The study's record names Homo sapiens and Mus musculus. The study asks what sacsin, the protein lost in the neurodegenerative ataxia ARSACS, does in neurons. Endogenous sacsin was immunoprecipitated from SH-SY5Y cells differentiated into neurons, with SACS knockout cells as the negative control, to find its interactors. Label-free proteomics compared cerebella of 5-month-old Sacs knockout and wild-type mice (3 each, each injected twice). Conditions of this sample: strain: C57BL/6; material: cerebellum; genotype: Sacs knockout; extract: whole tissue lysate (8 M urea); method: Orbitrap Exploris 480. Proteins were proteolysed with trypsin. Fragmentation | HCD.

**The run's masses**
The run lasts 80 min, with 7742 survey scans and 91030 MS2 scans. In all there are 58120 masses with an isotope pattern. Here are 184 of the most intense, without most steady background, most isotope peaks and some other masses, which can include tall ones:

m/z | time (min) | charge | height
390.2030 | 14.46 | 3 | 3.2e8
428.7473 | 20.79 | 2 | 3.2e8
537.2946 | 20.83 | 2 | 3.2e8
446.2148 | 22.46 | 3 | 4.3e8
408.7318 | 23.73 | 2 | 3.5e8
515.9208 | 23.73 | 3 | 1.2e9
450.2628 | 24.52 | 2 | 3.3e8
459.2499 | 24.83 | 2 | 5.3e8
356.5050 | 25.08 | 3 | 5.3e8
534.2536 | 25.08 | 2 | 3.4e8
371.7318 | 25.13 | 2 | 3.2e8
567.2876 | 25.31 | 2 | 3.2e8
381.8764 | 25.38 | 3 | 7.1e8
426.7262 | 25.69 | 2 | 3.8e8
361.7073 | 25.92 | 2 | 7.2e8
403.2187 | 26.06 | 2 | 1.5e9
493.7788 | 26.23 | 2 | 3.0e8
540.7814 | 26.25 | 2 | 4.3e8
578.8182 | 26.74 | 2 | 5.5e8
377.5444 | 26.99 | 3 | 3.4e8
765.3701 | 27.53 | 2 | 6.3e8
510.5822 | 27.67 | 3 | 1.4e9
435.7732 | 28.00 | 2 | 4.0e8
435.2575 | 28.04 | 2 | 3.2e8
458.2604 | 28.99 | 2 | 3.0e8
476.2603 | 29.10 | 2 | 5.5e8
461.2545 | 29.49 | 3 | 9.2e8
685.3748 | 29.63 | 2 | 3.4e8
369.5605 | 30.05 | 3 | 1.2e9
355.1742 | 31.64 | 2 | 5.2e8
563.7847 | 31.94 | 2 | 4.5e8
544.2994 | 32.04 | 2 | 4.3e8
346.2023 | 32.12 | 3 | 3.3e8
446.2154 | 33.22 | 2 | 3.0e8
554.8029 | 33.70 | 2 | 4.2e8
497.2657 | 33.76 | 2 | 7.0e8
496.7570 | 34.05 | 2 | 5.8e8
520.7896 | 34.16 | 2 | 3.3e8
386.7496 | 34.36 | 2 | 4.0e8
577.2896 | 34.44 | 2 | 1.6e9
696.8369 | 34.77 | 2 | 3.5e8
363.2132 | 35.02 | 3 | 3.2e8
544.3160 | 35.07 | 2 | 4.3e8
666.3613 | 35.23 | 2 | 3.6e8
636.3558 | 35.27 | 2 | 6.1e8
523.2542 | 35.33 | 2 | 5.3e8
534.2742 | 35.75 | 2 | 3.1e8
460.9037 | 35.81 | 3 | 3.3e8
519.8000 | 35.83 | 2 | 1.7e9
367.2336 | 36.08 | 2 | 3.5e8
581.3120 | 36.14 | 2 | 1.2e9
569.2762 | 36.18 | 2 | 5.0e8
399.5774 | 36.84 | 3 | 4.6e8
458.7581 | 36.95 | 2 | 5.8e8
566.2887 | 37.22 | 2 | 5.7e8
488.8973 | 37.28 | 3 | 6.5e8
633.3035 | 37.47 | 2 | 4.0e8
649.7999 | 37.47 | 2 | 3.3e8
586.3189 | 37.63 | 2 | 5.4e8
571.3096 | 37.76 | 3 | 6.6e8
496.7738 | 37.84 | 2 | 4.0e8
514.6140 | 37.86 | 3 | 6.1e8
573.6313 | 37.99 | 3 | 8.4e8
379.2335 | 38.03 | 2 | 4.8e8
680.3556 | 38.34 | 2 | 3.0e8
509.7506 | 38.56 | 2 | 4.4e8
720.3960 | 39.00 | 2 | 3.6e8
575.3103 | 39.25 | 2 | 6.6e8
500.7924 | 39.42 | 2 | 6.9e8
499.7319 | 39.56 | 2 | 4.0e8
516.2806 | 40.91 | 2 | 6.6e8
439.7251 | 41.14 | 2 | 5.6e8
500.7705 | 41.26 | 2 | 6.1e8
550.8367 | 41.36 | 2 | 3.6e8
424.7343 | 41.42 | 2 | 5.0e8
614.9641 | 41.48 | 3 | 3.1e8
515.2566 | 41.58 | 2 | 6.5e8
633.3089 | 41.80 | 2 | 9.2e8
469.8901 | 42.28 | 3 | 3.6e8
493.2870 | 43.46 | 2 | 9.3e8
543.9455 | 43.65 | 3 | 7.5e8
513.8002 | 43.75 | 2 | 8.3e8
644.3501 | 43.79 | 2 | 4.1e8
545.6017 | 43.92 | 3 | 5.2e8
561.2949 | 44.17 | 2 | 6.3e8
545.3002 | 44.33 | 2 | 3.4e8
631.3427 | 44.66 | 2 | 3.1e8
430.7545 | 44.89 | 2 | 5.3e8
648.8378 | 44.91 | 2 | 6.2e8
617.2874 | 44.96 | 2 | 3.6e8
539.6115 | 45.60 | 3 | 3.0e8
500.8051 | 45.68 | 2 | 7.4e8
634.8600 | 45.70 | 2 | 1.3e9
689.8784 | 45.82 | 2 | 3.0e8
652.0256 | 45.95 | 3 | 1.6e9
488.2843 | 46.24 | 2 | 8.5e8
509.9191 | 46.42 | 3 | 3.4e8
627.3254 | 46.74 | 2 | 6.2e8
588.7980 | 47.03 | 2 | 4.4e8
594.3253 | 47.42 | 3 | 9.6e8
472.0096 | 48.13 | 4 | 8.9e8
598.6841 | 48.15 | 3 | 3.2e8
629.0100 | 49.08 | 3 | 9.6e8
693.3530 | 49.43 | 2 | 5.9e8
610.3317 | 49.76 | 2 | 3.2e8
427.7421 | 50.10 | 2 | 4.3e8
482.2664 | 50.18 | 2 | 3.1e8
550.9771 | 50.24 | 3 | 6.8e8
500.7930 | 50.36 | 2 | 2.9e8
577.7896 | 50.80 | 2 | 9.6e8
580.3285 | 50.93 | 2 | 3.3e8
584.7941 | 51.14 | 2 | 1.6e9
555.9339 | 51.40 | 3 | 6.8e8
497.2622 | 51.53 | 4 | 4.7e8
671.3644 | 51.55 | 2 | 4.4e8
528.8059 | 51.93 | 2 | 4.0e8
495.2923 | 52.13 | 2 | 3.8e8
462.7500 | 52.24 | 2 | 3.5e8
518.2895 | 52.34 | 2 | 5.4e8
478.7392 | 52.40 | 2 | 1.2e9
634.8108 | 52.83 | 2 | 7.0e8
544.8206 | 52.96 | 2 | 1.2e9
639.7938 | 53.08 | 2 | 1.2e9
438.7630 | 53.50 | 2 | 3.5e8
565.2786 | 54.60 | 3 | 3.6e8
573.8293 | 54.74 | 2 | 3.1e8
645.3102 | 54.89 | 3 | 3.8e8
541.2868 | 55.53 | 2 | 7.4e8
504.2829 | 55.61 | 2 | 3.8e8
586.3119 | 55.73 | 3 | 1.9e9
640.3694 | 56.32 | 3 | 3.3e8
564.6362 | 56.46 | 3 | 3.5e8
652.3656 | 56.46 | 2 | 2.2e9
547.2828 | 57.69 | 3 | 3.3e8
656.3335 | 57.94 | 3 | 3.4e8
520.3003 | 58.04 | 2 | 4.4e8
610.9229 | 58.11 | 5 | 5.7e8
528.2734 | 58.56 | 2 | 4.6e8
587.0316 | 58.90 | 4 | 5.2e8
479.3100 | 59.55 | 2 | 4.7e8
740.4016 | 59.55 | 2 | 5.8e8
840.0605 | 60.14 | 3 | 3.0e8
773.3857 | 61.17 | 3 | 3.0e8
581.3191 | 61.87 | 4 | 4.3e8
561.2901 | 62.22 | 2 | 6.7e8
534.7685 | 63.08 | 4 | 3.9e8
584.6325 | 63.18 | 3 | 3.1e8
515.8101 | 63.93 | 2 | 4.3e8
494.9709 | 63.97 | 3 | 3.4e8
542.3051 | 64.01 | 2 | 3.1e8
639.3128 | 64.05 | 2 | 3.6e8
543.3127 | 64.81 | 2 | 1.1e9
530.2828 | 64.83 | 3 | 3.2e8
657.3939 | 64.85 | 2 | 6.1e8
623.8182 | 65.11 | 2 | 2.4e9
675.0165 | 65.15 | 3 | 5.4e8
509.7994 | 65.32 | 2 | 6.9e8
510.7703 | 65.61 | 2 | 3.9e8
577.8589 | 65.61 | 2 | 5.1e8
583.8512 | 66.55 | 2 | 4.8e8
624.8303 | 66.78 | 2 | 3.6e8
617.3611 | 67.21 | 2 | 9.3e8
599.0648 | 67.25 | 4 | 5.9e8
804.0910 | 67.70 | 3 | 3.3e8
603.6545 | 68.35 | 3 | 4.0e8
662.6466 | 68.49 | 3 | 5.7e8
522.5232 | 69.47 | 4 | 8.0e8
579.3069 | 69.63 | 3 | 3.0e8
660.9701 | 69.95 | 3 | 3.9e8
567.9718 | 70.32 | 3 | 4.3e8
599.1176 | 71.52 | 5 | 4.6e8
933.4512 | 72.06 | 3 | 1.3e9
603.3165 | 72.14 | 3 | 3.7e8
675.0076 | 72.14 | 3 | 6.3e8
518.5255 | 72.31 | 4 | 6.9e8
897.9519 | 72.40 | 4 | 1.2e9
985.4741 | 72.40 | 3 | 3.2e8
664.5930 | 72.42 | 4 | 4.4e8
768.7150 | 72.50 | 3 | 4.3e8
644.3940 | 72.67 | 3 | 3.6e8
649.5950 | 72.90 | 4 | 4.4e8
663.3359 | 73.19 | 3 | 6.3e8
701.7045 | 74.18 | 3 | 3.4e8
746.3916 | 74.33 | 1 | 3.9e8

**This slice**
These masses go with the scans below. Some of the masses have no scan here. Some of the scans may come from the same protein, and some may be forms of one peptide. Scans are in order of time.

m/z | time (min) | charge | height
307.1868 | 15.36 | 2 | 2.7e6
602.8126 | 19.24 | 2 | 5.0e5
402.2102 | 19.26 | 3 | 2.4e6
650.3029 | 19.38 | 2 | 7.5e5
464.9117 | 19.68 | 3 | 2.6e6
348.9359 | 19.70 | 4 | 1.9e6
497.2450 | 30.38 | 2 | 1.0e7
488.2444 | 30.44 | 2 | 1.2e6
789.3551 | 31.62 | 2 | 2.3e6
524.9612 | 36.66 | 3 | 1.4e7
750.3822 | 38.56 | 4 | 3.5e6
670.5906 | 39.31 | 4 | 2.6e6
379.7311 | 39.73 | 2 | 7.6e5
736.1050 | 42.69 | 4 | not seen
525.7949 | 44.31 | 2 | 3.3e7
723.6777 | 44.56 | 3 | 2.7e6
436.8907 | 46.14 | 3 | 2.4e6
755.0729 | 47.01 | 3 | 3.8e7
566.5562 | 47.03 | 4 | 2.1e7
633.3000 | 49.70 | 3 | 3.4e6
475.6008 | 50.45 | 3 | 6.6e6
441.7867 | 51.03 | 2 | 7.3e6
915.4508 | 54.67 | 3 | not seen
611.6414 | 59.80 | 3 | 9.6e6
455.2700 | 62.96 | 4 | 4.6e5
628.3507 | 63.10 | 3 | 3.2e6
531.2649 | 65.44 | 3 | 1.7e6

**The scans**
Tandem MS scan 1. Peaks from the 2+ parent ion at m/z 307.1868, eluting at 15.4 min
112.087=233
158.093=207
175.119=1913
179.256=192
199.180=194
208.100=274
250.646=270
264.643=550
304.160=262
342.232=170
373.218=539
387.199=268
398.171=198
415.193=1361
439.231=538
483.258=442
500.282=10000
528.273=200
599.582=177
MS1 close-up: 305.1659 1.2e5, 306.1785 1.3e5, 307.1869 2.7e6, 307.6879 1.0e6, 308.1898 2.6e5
Candidates: no confident match

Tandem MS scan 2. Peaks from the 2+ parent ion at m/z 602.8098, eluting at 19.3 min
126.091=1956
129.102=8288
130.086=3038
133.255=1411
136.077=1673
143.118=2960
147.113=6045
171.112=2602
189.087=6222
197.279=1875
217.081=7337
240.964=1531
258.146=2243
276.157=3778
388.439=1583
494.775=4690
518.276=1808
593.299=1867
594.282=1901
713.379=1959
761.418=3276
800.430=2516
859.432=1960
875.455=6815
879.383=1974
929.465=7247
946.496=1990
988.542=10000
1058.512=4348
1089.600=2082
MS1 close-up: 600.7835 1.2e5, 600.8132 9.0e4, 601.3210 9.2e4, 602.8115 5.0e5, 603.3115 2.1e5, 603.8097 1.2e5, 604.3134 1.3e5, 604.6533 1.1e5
Candidates:
1. SELNSRLEEK: very strong, 99%
Source protein: Protein RUFY3 (Rufy3, Q9D394)
Assignments: 988.54 y8, 129.10 y1-18, 217.08 b2, 929.47 b8, 875.46 y7, 189.09 a2, 147.11 y1, 494.78 y8(2+), 1058.51 b9, 276.16 y2, 761.42 y6, 130.09 y1-17, 800.43 b7, 258.15 y2-18, 518.28 y4

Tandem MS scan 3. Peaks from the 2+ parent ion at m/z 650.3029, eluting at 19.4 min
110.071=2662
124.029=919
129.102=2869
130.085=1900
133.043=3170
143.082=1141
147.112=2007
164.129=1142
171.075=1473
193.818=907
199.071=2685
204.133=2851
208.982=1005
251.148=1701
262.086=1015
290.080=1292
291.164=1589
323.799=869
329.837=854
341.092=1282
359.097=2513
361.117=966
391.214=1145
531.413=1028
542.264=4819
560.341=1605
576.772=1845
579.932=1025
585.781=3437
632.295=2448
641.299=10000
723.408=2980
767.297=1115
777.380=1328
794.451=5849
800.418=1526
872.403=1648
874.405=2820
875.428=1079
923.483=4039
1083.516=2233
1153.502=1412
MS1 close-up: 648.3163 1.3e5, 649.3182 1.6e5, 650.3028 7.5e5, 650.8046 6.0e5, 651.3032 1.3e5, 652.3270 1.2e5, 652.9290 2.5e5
Candidates:
1. ESC[Carbamidomethyl]EAYRLSGK: very strong, 99%
Source protein: Contactin-associated protein 1 (Cntnap1, O54991)
Assignments: 641.30 precursor-18(2+), 794.45 y7, 542.26 y9(2+), 923.48 y8, 585.78 y10(2+), 133.04 C(cam) immonium, 723.41 y6, 129.10 y1-18, 204.13 y2, 199.07 b2-18, 359.10 b3-18, 1083.52 y9, 147.11 y1, 130.09 y1-17, 576.77 y10-18(2+), 560.34 y5, 291.16 y3, 1153.50 b10, 290.08 C[Carbamidomethyl]E internal, 262.09 C[Carbamidomethyl]E-28 internal, 361.12 C[Carbamidomethyl]EA internal

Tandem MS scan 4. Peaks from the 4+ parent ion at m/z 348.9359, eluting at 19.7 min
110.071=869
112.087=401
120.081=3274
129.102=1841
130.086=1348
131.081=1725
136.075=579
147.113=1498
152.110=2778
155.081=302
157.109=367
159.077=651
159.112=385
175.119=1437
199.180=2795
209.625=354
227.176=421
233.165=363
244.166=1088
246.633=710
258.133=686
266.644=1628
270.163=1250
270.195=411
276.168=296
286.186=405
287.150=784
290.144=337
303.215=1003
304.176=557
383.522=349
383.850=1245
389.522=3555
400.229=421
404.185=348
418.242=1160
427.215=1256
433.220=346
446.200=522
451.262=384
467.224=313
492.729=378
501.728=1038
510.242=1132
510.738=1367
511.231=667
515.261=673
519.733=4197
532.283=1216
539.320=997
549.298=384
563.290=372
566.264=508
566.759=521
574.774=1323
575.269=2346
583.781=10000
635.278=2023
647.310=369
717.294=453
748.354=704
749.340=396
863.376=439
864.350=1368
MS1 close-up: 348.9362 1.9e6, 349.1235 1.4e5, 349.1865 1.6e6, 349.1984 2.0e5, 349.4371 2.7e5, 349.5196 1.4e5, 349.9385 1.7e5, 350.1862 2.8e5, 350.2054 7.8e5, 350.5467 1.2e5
Candidates:
1. LIFRESDNDRK: very strong, 99%
Source protein: Inositol polyphosphate-5-phosphatase A (Inpp5a, Q7TNC9)
Assignments: 583.78 y9(2+), 389.52 y9(3+), 120.08 F immonium, 199.18 a2, 152.11 y2(2+), 575.27 y9-17(2+), 129.10 y1-18, 266.64 y4(2+), 147.11 y1, 130.09 y1-17, 574.77 y9-18(2+), 427.22 y10(3+), 532.28 y4, 418.24 y3, 510.24 y8(2+), 501.73 y8-17(2+), 303.22 y2, 258.13 y4-17(2+), 515.26 y4-17, 304.18 FR internal, 863.38 y7, 400.23 y3-18, 227.18 b2, 286.19 y2-17, 112.09 R-17 immonium, 647.31 y5, 209.63 y3(2+), 433.22 FRE internal

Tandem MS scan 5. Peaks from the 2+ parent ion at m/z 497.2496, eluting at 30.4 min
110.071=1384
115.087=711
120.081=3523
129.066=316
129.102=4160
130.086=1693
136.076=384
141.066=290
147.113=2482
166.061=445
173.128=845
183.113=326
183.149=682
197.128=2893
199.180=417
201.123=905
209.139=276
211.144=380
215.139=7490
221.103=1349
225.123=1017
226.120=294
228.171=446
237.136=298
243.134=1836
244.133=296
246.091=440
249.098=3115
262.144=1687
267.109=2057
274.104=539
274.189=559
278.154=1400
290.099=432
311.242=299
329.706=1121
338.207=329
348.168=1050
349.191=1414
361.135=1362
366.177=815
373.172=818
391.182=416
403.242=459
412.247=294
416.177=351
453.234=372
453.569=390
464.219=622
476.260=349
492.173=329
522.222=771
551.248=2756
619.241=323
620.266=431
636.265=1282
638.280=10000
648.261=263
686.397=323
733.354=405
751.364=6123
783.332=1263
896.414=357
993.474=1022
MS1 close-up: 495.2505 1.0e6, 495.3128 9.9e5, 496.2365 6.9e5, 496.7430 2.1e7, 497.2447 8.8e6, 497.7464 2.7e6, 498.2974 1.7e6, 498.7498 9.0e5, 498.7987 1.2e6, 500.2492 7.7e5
Candidates:
1. ELLSSDAMK: very strong, 99%
Source protein: Inositol polyphosphate-5-phosphatase A (Inpp5a, Q7TNC9)
Assignments: 638.28 y6, 215.14 a2, 751.36 y7, 129.10 y1-18, 551.25 y5, 147.11 y1, 243.13 b2, 130.09 y1-17, 349.19 y3, 278.15 y2, 361.14 SSDA internal, 225.12 b2-18, 201.12 LS internal, 173.13 LS-28 internal, 464.22 y4, 274.10 SDA internal, 290.10 SSD internal, 620.27 y6-18, 733.35 y7-18, 338.21 b3-18, 183.11 LS-18 internal
Probable co-eluting peptide: EHVKPLFNMEDK, charge 3, m/z 496.25; its peaks: 267.11 b2, 366.18 b3, 391.18 y3, 522.22 y4, 636.27 y5, 783.33 y6, 896.41 y7, 993.47 y8

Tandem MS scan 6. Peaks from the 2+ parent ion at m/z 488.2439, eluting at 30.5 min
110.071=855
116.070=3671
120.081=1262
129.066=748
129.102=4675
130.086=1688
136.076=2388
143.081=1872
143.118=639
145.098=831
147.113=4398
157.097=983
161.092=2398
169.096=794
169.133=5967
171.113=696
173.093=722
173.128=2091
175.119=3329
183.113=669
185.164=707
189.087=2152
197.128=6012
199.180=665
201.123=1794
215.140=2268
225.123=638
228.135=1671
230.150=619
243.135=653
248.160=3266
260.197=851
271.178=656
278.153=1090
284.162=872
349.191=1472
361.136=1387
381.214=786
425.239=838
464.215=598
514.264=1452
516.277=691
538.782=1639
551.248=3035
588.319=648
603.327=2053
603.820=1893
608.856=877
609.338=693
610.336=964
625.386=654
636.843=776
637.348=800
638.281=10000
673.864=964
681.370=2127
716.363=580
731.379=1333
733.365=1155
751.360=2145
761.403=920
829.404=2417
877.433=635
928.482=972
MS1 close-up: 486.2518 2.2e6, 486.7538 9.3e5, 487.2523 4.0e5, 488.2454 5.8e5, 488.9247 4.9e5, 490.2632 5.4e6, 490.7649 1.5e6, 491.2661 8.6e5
Against scan 5, this peptide measures about 18.01 Da lighter. Shared peaks include scan 5's y1, y2, y3, y4, y5, y6 and y7. Shifted by that mass: scan 5's b2 to 225.12.
Candidates:
1. [Glu->pyro-Glu]-ELLSSDAMK: moderate, 75%
Source protein: Inositol polyphosphate-5-phosphatase A (Inpp5a, Q7TNC9), if the peptide is right
Assignments: 638.28 y6, 197.13 a2, 129.10 y1-18, 147.11 y1, 551.25 y5, 751.36 y7, 130.09 y1-17, 349.19 y3, 361.14 SSDA internal, 278.15 y2, 425.24 b4, 225.12 b2, 464.22 y4

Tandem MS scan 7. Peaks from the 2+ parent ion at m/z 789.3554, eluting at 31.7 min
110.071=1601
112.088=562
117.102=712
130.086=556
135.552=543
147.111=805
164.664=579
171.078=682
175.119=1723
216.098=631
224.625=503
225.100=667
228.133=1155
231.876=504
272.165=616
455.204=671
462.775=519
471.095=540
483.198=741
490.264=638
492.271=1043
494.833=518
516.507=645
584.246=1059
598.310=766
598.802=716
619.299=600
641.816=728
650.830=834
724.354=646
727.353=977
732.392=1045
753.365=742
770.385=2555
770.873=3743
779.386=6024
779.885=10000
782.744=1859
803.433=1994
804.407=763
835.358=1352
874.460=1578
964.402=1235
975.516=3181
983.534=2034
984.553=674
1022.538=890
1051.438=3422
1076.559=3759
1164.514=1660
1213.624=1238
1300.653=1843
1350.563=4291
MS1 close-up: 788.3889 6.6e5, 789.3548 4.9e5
Candidates:
1. VQGELSESNCGAMPR: strong, 90%
Source protein: Contactin-associated protein 1 (Cntnap1, O54991)
Assignments: 1350.56 y13, 1051.44 y10, 175.12 y1, 1164.51 y11, 835.36 y8, 964.40 y9, 228.13 b2, 112.09 R-17 immonium

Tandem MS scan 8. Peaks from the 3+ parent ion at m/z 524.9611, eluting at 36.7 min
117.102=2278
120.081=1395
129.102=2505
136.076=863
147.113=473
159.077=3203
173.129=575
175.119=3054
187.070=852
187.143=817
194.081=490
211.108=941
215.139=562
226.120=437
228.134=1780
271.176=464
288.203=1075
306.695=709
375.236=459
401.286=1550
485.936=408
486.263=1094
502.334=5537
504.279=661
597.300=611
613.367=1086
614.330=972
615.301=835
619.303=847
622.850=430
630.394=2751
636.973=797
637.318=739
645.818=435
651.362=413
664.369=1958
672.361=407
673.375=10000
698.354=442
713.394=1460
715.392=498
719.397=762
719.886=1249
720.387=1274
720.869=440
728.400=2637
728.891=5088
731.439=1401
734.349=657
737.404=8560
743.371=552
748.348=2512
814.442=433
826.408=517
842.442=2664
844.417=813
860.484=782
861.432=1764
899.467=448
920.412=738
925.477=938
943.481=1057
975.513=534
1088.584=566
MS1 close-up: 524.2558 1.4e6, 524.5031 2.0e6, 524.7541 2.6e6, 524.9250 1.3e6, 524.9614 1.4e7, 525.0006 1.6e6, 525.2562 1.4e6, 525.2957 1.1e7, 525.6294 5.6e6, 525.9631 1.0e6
Candidates:
1. VQTRLDETQTLLR: very strong, 99%
Source protein: Dynactin subunit 1 (Dctn1, O08788)
Assignments: 673.38 y11(2+), 737.40 y12(2+), 502.33 y4, 728.89 y12-17(2+), 175.12 y1, 630.39 y5, 842.44 b7, 728.40 y12-18(2+), 664.37 y11-18(2+), 228.13 b2, 401.29 y3, 713.39 b6, 731.44 y6, 486.26 TRLD internal, 613.37 y5-17, 288.20 y2, 943.48 b8, 211.11 b2-17, 925.48 b8-18, 187.14 TL-28 internal, 860.48 y7, 306.70 y5-18(2+), 1088.58 y9, 215.14 TL internal, 975.51 y8, 271.18 y2-17, 814.44 a7, 622.85 y10(2+)

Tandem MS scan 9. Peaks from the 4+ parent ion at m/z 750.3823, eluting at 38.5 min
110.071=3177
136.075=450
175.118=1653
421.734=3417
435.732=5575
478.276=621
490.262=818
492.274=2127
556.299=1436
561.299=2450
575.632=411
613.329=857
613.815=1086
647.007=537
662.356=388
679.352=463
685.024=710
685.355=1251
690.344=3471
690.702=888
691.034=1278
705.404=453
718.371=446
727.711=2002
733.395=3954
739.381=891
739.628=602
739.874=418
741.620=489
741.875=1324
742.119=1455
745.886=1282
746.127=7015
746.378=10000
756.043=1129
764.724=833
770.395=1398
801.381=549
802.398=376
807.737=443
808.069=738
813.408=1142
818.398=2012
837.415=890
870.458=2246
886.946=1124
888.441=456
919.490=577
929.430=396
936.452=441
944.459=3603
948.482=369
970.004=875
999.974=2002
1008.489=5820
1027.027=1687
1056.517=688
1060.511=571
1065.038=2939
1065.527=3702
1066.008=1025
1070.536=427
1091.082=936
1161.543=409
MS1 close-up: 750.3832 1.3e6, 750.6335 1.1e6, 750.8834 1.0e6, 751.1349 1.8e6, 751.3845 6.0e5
Candidates:
1. YRQLTAHLQDVNRELTNQQEASVER: very strong, 99%
Source protein: Dynactin subunit 1 (Dctn1, O08788)
Assignments: 746.38 precursor-17(4+) M+1, 746.13 precursor-17(4+), 1008.49 y17(2+), 435.73 b7(2+), 733.40 b6, 944.46 y16(2+), 690.34 y6, 110.07 H immonium, 1065.04 y18(2+), 561.30 y5, 870.46 b7, 492.27 b8(2+), 818.40 y7, 727.71 b18(3+), 999.97 y17-17(2+), 1027.03 b17(2+), 175.12 y1, 556.30 b9(2+), 770.40 b19(3+), 745.89 precursor-18(4+), 685.36 b17(3+) M+1, 813.41 b20(3+), 756.04 y19(3+), 886.95 y15(2+), 613.82 b10(2+), 837.42 y14(2+), 970.00 b16(2+), 613.33 b15(3+), 490.26 y4, 685.02 b17(3+), 1056.52 y18-17(2+), 919.49 b15(2+), 1060.51 y9, 801.38 y7-17, 647.01 b16(3+), 705.40 a6, 136.08 Y immonium, 575.63 b14(3+), 1161.54 y10, 929.43 y8-17, 662.36 b5

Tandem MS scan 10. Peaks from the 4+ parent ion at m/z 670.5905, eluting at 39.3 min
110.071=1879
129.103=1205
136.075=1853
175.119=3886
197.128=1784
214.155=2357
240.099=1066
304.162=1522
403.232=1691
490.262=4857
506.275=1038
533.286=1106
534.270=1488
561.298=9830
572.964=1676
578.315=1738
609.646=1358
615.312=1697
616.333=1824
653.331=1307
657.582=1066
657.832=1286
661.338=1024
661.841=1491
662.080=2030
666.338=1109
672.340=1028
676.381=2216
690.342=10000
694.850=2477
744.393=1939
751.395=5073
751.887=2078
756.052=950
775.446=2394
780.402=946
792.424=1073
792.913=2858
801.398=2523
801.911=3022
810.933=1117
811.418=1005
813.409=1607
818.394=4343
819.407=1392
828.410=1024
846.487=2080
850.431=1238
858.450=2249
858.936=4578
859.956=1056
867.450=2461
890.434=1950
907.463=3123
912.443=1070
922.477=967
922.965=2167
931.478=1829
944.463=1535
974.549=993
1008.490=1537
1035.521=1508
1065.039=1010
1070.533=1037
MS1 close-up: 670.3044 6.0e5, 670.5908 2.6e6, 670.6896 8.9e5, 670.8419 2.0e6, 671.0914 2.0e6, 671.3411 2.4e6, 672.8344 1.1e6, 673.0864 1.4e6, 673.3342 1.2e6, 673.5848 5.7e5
Relative to scan 9, the neutral mass is about 319.17 Da lighter. The peaks in common include scan 9's y4, y5, y6, y7, y16(2+), y17(2+), y18(2+) and y19(3+). Moved by the same mass, divided by the ion's charge: that scan's b17(2+) to 867.45 (b15(2+) here).
Candidates:
1. QLTAHLQDVNRELTNQQEASVER: very strong, 99%
Source protein: Dynactin subunit 1 (Dctn1, O08788)
Assignments: 690.34 y6, 561.30 y5, 751.40 b13-17(2+), 490.26 y4, 858.94 b15-17(2+), 818.39 y7, 175.12 y1, 907.46 b8, 801.91 b14-17(2+), 694.85 b12-17(2+), 867.45 b15(2+), 214.16 a2, 858.45 b15-18(2+), 922.97 b16-17(2+), 890.43 b8-17, 110.07 H immonium, 931.48 b16(2+), 403.23 y3, 813.41 y21(3+), 1008.49 y17(2+), 944.46 y16(2+), 304.16 y2, 534.27 b5-17, 666.34 precursor-17(4+), 533.29 b5-18, 672.34 y6-18, 828.41 y14-18(2+), 1065.04 y18(2+), 922.48 b16-18(2+), 756.05 y19(3+), 780.40 y13(2+)

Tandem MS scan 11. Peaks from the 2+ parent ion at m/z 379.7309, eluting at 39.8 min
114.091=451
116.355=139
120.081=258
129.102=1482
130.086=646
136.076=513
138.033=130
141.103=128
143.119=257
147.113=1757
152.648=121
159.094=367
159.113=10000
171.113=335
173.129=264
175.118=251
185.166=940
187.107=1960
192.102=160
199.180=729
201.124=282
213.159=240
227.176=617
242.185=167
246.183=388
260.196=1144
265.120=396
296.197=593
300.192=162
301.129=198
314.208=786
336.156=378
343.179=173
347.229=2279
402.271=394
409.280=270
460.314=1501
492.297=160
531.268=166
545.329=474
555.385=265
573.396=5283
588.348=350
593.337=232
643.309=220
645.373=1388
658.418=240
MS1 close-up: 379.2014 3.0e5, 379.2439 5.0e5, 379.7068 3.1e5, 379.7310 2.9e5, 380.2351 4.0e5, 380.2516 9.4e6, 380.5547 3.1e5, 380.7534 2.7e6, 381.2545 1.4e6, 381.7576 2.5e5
Candidates:
1. LGWGVVK: strong, 90%
Source protein: Isoform 3 of Protein CLEC16A (Clec16a, Q80U30-3) (or a close relative)
Assignments: 147.11 y1, 129.10 y1-18, 645.37 y6, 130.09 y1-17, 402.27 y4, 246.18 y2, 159.09 W immonium, 588.35 y5, 171.11 b2, 143.12 a2

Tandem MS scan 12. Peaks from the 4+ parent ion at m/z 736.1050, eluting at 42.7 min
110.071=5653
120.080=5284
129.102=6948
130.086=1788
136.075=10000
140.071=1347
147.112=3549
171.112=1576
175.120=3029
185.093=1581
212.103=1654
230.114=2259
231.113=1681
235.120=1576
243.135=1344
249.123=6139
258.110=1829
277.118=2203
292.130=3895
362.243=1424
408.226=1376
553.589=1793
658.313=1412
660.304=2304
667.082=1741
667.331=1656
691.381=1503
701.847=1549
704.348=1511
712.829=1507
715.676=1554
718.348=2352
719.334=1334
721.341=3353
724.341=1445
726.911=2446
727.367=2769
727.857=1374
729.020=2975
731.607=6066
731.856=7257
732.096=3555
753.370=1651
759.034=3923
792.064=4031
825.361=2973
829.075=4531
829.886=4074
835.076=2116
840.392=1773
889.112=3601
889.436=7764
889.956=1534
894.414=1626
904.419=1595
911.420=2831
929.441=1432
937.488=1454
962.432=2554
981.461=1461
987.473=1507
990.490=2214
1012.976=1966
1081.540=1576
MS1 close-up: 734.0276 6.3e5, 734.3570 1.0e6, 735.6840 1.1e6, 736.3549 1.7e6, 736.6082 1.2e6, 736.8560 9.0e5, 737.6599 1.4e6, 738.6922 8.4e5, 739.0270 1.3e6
Candidates:
1. EFYQVLHTHKPHFMALHC[Carbamidomethyl]QEFGGK: very strong, 99%
Source protein: Inositol polyphosphate-5-phosphatase A (Inpp5a, Q7TNC9)
Assignments: 136.08 Y immonium, 889.44 b14-18(2+), 731.86 precursor-17(4+), 129.10 y1-18, 249.12 a2, 731.61 precursor-18(4+), 110.07 H immonium, 120.08 F immonium, 829.89 y14(2+), 792.06 y20(3+), 759.03 y19(3+), 292.13 YQ internal, 889.11 y22(3+), 147.11 y1, 721.34 y18(3+), 825.36 y7, 962.43 y8, 230.11 QE-28 internal, 990.49 b16(2+), 277.12 b2, 1012.98 y17(2+), 258.11 QE internal, 553.59 y14(3+), 130.09 y1-17, 667.08 y22(4+), 667.33 y22(4+) M+1, 894.41 b21(3+), 235.12 PH internal, 712.83 y12(2+), 408.23 y4

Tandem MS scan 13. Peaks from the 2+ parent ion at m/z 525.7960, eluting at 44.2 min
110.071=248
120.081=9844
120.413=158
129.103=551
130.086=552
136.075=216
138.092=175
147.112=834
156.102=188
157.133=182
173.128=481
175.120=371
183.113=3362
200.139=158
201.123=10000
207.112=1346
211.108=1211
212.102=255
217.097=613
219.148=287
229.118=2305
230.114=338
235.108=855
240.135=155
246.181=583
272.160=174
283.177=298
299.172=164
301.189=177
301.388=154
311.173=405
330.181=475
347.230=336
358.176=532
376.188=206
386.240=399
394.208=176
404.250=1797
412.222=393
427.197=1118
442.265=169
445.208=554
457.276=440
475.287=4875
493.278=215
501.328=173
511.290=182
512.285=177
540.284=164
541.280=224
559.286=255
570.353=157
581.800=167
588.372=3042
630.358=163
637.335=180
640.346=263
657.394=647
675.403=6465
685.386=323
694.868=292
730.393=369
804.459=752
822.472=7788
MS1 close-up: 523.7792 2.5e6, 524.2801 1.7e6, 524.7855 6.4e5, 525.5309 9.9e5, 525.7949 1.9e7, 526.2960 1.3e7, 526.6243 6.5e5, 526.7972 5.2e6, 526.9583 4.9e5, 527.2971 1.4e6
Candidates:
1. EVFSIAGTVK: very strong, 99%
Source protein: Myelin expression factor 2 (Myef2, Q8C854)
Assignments: 201.12 a2, 120.08 F immonium, 822.47 y8, 675.40 y7, 475.29 y5, 588.37 y6, 229.12 b2, 404.25 y4, 207.11 FS-28 internal, 211.11 b2-18, 235.11 FS internal, 147.11 y1, 804.46 y8-18, 657.39 y7-18, 217.10 FS-18 internal, 246.18 y2, 445.21 b4-18, 130.09 y1-17, 129.10 y1-18, 358.18 b3-18, 457.28 y5-18, 386.24 y4-18, 230.11 AGT internal, 347.23 y3, 212.10 AGT-18 internal, 376.19 b3, 272.16 SIA internal

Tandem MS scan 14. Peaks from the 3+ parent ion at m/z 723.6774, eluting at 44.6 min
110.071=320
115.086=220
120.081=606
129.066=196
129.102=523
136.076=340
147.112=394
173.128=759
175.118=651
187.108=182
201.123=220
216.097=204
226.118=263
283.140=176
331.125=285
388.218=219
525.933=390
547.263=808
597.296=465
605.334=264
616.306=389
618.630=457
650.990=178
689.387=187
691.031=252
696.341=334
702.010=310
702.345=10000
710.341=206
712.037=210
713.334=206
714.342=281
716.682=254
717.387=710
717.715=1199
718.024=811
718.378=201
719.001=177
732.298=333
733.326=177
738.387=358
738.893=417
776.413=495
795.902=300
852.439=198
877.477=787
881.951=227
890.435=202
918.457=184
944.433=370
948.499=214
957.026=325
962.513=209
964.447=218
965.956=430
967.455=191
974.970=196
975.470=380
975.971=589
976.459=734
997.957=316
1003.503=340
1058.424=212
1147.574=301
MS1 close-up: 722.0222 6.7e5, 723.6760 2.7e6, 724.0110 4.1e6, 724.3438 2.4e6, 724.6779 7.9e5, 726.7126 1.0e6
Candidates:
1. SIDVDRGFLSGPM[Oxidation]GSGMRDR: weak, 60%
2. SIDVDRGFLSGPMGSGM[Oxidation]RDR: very weak, 25%
Too few site-determining ions to place the modification firmly.
Source protein: Myelin expression factor 2 (Myef2, Q8C854)
Assignments for the leading candidate: 702.35 precursor-64(3+), 173.13 a2, 175.12 y1, 120.08 F immonium, 618.63 y17(3+), 696.34 b13(2+), 997.96 b19(2+), 1147.57 b11, 201.12 b2, 890.44 b8

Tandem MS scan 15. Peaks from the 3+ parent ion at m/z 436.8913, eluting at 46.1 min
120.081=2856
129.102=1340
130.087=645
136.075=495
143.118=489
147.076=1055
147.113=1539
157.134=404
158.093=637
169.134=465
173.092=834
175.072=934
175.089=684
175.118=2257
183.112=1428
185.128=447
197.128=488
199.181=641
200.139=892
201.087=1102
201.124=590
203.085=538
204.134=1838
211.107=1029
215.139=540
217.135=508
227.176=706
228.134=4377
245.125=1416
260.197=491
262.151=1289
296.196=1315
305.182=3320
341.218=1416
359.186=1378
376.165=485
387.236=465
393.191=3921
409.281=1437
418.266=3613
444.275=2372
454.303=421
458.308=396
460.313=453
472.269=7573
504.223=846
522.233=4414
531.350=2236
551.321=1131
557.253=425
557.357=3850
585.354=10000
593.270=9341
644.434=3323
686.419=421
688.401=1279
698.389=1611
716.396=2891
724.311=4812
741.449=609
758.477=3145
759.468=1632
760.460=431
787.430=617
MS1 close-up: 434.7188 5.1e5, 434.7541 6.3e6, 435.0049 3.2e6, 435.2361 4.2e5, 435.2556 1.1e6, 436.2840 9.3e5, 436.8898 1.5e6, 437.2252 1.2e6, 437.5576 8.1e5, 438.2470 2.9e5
Candidates:
1. RMALLMAEMSR: very strong, 99%
Source protein: Vinculin (Vcl, Q64727)
Assignments: 585.35 b5, 593.27 y5, 472.27 b4, 724.31 y6, 522.23 y4, 393.19 y3, 557.36 a5, 716.40 b6, 444.28 a4, 175.12 y1, 698.39 b6-18, 245.13 y2-17, 359.19 b3, 262.15 y2, 688.40 a6, 201.09 AE internal, 504.22 y4-18, 173.09 AE-28 internal, 227.18 LL internal, 175.09 MA-28 internal, 199.18 LL-28 internal, 158.09 y1-17, 787.43 b7, 203.09 MA internal, 376.17 y3-17, 185.13 AL internal, 157.13 AL-28 internal

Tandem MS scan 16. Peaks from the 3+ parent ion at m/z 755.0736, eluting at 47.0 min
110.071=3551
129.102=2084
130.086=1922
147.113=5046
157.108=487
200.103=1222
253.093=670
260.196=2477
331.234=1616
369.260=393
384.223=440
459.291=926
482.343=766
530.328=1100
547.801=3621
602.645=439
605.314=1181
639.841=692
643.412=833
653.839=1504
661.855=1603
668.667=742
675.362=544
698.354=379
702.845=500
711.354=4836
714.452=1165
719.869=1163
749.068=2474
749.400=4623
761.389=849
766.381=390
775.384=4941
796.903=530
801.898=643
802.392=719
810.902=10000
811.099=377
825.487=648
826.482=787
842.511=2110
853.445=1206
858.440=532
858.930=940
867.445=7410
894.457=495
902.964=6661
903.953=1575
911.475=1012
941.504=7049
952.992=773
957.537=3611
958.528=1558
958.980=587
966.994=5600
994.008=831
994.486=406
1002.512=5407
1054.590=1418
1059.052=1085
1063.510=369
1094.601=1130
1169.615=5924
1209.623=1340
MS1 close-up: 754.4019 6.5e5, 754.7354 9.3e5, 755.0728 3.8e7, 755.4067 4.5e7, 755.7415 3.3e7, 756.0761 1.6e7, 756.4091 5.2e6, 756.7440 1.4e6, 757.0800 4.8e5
Candidates:
1. RIVITGDADIDHDQALAQAIK: very strong, 99%
Source protein: Band 4.1-like protein 3 (Epb41l3, Q9WV92)
Assignments: 810.90 b15(2+), 867.45 b16(2+), 941.50 b9, 902.96 b17(2+), 1169.62 b11, 966.99 b18(2+), 1002.51 b19(2+), 147.11 y1, 775.38 b14(2+), 711.35 b13(2+), 749.40 precursor-17(3+), 547.80 y10(2+), 957.54 y9, 110.07 H immonium, 260.20 y2, 749.07 precursor-18(3+), 842.51 y8, 129.10 y1-18, 130.09 y1-17, 331.23 y3, 661.86 y12(2+), 653.84 b12(2+), 1054.59 b10, 1209.62 y11, 200.10 QA internal, 605.31 y11(2+), 714.45 y7, 1094.60 y10, 530.33 y5, 1059.05 b20(2+), 858.93 b16-17(2+), 459.29 y4, 643.41 y6, 826.48 b8, 482.34 b4, 802.39 b15-17(2+), 253.09 DH internal, 825.49 y8-17, 801.90 b15-18(2+), 858.44 b16-18(2+), 702.85 b13-17(2+), 894.46 b17-17(2+), 384.22 QALA internal, 369.26 b3, 766.38 b14-18(2+)

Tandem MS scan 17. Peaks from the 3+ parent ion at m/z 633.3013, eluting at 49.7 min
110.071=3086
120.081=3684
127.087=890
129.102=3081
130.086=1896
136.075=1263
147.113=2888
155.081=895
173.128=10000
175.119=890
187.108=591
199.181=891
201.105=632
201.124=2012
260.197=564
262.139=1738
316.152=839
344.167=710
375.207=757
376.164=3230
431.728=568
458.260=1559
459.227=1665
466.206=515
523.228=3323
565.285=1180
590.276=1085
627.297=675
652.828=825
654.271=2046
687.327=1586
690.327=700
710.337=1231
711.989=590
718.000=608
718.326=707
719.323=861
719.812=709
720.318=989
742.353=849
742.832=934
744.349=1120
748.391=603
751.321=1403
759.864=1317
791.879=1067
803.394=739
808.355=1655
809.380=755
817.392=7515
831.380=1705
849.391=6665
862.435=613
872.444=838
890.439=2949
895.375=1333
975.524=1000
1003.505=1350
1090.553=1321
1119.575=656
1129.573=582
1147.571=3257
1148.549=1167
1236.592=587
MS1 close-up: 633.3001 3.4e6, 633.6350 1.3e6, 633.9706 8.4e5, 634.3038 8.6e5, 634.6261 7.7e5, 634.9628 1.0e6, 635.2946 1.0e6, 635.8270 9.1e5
Candidates:
1. SIDVDRGFLSGPMGSGM[Oxidation]R: very strong, 99%
Source protein: Myelin expression factor 2 (Myef2, Q8C854)
Assignments: 173.13 a2, 817.39 y16-64(2+), 849.39 y16(2+), 120.08 F immonium, 523.23 y5, 1147.57 b11, 376.16 y7(2+), 890.44 b8, 654.27 y6, 201.12 b2, 831.38 y9-64, 808.36 y8, 687.33 y7-64, 751.32 y7, 1003.51 b9, 895.38 y9, 1090.55 b10, 565.29 b11-18(2+), 1148.55 y12-64, 744.35 y8-64, 590.28 y6-64, 791.88 y15(2+), 975.52 a9, 155.08 GP internal, 127.09 GP-28 internal, 175.12 y1, 742.35 y14(2+), 316.15 b3, 344.17 y7-64(2+), 627.30 precursor-18(3+), 1119.58 a11, 1129.57 b11-18, 466.21 y4

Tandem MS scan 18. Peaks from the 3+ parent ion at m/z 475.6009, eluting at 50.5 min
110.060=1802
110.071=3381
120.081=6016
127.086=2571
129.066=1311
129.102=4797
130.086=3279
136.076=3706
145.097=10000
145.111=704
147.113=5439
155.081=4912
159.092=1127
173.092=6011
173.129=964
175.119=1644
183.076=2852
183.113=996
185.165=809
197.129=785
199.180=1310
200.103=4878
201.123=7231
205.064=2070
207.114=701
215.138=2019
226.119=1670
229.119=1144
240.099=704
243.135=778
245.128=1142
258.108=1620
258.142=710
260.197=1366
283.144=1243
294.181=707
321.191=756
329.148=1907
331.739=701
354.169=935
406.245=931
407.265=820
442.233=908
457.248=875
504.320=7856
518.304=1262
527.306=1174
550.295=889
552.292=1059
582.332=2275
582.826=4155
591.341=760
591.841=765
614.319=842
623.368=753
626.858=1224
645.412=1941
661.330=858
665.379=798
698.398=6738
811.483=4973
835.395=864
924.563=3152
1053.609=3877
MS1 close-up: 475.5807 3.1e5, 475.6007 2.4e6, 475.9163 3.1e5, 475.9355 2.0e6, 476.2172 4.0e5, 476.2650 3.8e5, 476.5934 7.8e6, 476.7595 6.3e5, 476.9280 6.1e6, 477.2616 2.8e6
Candidates:
1. ATAQELLGHPFLK: very strong, 99%
Source protein: Serine/threonine-protein kinase PAK 5 (Pak5, Q8C015)
Assignments: 145.10 a2, 504.32 y4, 698.40 y6, 120.08 F immonium, 173.09 b2, 147.11 y1, 811.48 y7, 155.08 b2-18, 200.10 AQ internal, 129.10 y1-18, 582.83 y10-17(2+), 1053.61 y9, 110.07 H immonium, 130.09 y1-17, 924.56 y8, 582.33 y10-18(2+), 215.14 EL-28 internal, 329.15 AQE internal, 226.12 b3-18, 258.11 QE internal, 260.20 y2, 518.30 y9-18(2+), 626.86 y11(2+), 527.31 y9(2+), 245.13 PF internal, 406.25 y7(2+), 442.23 AQEL internal, 614.32 b6, 407.27 y3, 243.14 EL internal, 591.84 y10(2+) M+1, 591.34 y10(2+), 321.19 y5(2+), 240.10 QE-18 internal

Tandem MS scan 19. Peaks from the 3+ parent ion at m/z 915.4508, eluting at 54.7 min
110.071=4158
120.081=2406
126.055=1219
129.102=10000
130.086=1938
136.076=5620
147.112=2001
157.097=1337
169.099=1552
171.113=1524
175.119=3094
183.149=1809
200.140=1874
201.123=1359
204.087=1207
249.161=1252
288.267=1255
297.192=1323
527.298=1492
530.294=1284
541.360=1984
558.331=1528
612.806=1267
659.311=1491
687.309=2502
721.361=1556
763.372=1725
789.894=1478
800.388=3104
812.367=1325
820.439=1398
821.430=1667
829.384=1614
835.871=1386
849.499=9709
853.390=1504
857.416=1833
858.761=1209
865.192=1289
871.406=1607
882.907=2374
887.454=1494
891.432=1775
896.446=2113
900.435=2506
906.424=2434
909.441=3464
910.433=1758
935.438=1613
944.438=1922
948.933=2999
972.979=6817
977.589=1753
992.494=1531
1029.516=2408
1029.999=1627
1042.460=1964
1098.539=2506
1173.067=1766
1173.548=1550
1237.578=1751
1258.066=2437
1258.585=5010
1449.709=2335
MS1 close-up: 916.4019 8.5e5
Candidates:
1. VATYDHIGPNVC[Carbamidomethyl]MGDHKPVFLAFR: strong, 90%
Source protein: Inositol polyphosphate-5-phosphatase A (Inpp5a, Q7TNC9)
Assignments: 849.50 y7, 972.98 y17(2+), 136.08 Y immonium, 110.07 H immonium, 909.44 precursor-18(3+), 800.39 b7, 175.12 y1, 687.31 b6, 1029.52 y18(2+), 120.08 F immonium, 857.42 b8, 977.59 y8, 171.11 b2, 659.31 a6

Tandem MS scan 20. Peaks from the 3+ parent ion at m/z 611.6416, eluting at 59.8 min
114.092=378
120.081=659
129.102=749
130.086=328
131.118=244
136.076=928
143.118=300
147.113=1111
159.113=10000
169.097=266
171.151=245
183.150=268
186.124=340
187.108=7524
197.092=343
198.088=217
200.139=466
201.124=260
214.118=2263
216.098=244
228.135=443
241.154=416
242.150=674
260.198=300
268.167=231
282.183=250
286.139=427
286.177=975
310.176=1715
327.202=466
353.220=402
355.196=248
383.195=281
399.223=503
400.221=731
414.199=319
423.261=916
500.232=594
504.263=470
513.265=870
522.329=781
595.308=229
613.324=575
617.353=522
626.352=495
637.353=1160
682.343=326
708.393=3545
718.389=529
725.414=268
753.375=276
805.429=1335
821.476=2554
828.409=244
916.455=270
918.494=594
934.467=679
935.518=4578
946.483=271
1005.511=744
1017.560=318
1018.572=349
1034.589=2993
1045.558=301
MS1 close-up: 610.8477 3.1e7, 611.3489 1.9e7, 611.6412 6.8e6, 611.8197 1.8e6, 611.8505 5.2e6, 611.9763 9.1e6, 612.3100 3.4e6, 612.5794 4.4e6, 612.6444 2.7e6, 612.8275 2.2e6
Candidates:
1. LQEELSQAESTIDELK: strong, 90%
Source protein: Dynactin subunit 1 (Dctn1, O08788)
Assignments: 805.43 y7, 147.11 y1, 129.10 y1-18, 1005.51 y9, 934.47 y8, 242.15 b2, 500.23 b4, 613.32 b5, 718.39 y6, 617.35 y5, 504.26 y4, 130.09 y1-17, 682.34 b6-18, 260.20 y2, 916.46 y8-18, 828.41 b7, 595.31 b5-18

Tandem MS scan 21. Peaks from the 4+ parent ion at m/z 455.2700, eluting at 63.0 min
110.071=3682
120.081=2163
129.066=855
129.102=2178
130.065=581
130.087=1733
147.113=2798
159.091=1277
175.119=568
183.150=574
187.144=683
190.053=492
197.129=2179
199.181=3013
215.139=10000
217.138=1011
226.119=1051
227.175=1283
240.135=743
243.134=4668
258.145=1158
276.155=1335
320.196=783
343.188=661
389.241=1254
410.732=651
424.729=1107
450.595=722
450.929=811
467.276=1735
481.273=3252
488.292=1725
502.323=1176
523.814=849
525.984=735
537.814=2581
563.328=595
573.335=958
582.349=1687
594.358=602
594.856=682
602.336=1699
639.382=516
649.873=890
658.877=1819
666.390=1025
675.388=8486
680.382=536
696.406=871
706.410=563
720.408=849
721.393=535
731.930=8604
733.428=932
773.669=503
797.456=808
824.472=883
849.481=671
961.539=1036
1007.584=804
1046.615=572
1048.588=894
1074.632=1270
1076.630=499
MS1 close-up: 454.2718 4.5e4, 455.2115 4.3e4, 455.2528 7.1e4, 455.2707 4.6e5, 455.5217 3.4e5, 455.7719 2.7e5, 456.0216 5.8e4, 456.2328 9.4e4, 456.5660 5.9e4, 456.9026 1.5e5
Candidates:
1. IEILWRPLTGHLLEK: very strong, 99%
Source protein: Protein MON2 homolog (Mon2, Q80TL7)
Assignments: 215.14 a2, 731.93 y12(2+), 675.39 y11(2+), 243.13 b2, 110.07 H immonium, 199.18 IL-28 internal, 147.11 y1, 129.10 y1-18, 658.88 b11(2+), 130.09 y1-17, 488.29 y12(3+), 582.35 y10(2+), 276.16 y2, 227.18 IL internal, 159.09 W immonium, 389.24 y3, 502.32 y4, 258.15 y2-18, 666.39 y11-18(2+), 649.87 b11-18(2+), 696.41 y6, 450.93 y11(3+) M+1, 797.46 y7, 1007.58 y9, 320.20 y5(2+), 525.98 y13(3+), 450.60 y11(3+), 343.19 WR internal, 706.41 b12-18(2+), 639.38 y5

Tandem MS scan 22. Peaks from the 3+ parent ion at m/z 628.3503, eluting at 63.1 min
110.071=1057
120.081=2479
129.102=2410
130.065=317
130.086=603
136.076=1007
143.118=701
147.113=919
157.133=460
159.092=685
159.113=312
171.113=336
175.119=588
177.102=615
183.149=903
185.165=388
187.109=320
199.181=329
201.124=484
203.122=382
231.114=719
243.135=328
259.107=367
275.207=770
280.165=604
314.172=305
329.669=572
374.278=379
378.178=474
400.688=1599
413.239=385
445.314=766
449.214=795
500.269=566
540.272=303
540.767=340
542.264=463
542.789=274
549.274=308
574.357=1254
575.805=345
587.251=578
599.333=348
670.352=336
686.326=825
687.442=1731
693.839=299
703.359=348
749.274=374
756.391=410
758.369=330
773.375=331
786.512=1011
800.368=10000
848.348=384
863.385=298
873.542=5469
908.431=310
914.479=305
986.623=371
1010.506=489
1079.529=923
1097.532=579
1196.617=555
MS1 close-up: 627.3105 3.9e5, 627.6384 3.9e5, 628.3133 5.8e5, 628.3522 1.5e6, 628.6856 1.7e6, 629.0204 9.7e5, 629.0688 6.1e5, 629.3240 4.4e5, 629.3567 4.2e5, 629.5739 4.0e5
Candidates:
1. [Glu->pyro-Glu]-EFGDRVNPLSVLEAVKK: moderate, 65%
Source protein: Peroxiredoxin-like 2A (Prxl2a, Q9CYH2), if the peptide is right
Assignments: 800.37 b7, 873.54 y8, 120.08 F immonium, 129.10 y1-18, 687.44 y6, 400.69 b7(2+), 574.36 y5, 786.51 y7, 1079.53 b10-18, 147.11 y1, 686.33 b6, 449.21 b8(2+), 275.21 y2, 445.31 y4, 231.11 a2, 143.12 AV-28 internal, 130.09 y1-17, 1097.53 b10, 587.25 b5, 1196.62 b11, 1010.51 b9, 201.12 LS internal, 413.24 VLEA internal, 374.28 y3, 986.62 y9, 259.11 b2, 171.11 AV internal, 243.14 LE internal, 187.11 SV internal, 159.11 SV-28 internal, 549.27 b10(2+), 314.17 LEA internal, 540.27 b10-18(2+)

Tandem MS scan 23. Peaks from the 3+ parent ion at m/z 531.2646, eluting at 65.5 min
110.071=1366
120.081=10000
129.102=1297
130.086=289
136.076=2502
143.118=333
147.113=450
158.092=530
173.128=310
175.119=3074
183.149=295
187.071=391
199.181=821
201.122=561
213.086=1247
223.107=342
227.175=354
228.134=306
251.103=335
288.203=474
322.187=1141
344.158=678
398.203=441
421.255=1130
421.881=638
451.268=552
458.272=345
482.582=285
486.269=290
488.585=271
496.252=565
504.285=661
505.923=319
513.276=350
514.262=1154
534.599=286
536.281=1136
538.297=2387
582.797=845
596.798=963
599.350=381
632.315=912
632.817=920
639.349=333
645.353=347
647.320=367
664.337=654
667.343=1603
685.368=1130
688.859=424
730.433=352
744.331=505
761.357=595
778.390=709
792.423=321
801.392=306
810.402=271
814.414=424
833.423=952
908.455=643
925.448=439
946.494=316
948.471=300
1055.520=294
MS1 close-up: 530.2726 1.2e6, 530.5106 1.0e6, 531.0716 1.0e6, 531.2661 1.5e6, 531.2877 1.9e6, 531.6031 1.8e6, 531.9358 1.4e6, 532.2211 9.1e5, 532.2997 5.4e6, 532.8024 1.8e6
Candidates:
1. KLFDYFNQDVFR: strong, 90%
Source protein: Inositol polyphosphate-5-phosphatase A (Inpp5a, Q7TNC9)
Assignments: 120.08 F immonium, 175.12 y1, 136.08 Y immonium, 667.34 b5, 322.19 y2, 536.28 y4, 421.26 y3, 778.39 y6, 504.29 b4, 664.34 y5, 761.36 y6-17, 158.09 y1-17, 925.45 y7, 814.41 b6, 647.32 y5-17, 639.35 a5, 486.27 b4-18
Probable co-eluting peptide: ERSLLHGDFHALSSSPDLFSYIR, charge 5, m/z 530.27; its peaks: 288.20 y2, 451.27 y3, 538.30 y4, 599.35 b5, 685.37 y5, 908.46 b8, 1055.52 b9

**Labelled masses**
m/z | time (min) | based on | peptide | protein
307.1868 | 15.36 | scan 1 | unknown | -
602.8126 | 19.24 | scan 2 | SELNSRLEEK | Rufy3
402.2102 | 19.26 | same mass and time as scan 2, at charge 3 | SELNSRLEEK | Rufy3
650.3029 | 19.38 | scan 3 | ESC[Carbamidomethyl]EAYRLSGK | Cntnap1
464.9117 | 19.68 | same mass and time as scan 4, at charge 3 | LIFRESDNDRK | Inpp5a
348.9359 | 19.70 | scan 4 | LIFRESDNDRK | Inpp5a
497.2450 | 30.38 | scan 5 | ELLSSDAMK | Inpp5a
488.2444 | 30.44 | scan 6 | [Glu->pyro-Glu]-ELLSSDAMK (uncertain) | Inpp5a, if the peptide is right
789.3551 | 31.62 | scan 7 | VQGELSESNCGAMPR | Cntnap1
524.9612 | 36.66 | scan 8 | VQTRLDETQTLLR | Dctn1
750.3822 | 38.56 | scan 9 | YRQLTAHLQDVNRELTNQQEASVER | Dctn1
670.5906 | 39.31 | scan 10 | QLTAHLQDVNRELTNQQEASVER | Dctn1
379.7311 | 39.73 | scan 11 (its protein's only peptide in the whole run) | LGWGVVK | Clec16a (or a close relative) (rests on one peptide)
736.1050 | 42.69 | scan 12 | EFYQVLHTHKPHFMALHC[Carbamidomethyl]QEFGGK | Inpp5a
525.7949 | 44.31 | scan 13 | EVFSIAGTVK | Myef2
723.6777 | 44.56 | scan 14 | SIDVDRGFLSGPM[Oxidation]GSGMRDR (site uncertain) | Myef2
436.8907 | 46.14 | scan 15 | RMALLMAEMSR | Vcl
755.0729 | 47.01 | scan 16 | RIVITGDADIDHDQALAQAIK | Epb41l3
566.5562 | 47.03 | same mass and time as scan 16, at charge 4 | RIVITGDADIDHDQALAQAIK | Epb41l3
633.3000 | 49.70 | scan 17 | SIDVDRGFLSGPMGSGM[Oxidation]R | Myef2
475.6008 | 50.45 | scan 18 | ATAQELLGHPFLK | Pak5
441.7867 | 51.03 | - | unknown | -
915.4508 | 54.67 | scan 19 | VATYDHIGPNVC[Carbamidomethyl]MGDHKPVFLAFR | Inpp5a
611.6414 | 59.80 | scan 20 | LQEELSQAESTIDELK | Dctn1
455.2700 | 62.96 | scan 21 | IEILWRPLTGHLLEK | Mon2
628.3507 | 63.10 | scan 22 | [Glu->pyro-Glu]-EFGDRVNPLSVLEAVKK (uncertain) | Prxl2a, if the peptide is right
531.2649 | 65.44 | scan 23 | KLFDYFNQDVFR | Inpp5a

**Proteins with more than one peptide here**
- Scans 3 and 7: 2 peptides of Contactin-associated protein 1 (Cntnap1, O54991). These scans cover residues 584-594 and 1242-1256 of its 1385 residues.
- Scans 4, 5, 12, 19 and 23: 5 peptides of Inositol polyphosphate-5-phosphatase A (Inpp5a, Q7TNC9). These scans cover residues 36-59, 74-82, 266-276, 284-295 and 370-393 of its 412 residues. Scan 6 may belong here too.
- Scans 8, 9, 10 and 20: 4 peptides of Dynactin subunit 1 (Dctn1, O08788). These scans cover residues 412-427, 520-544 and 994-1006 of its 1281 residues.
- Scans 13, 14 and 17: 3 peptides of Myelin expression factor 2 (Myef2, Q8C854). These scans cover residues 242-251 and 489-508 of its 591 residues.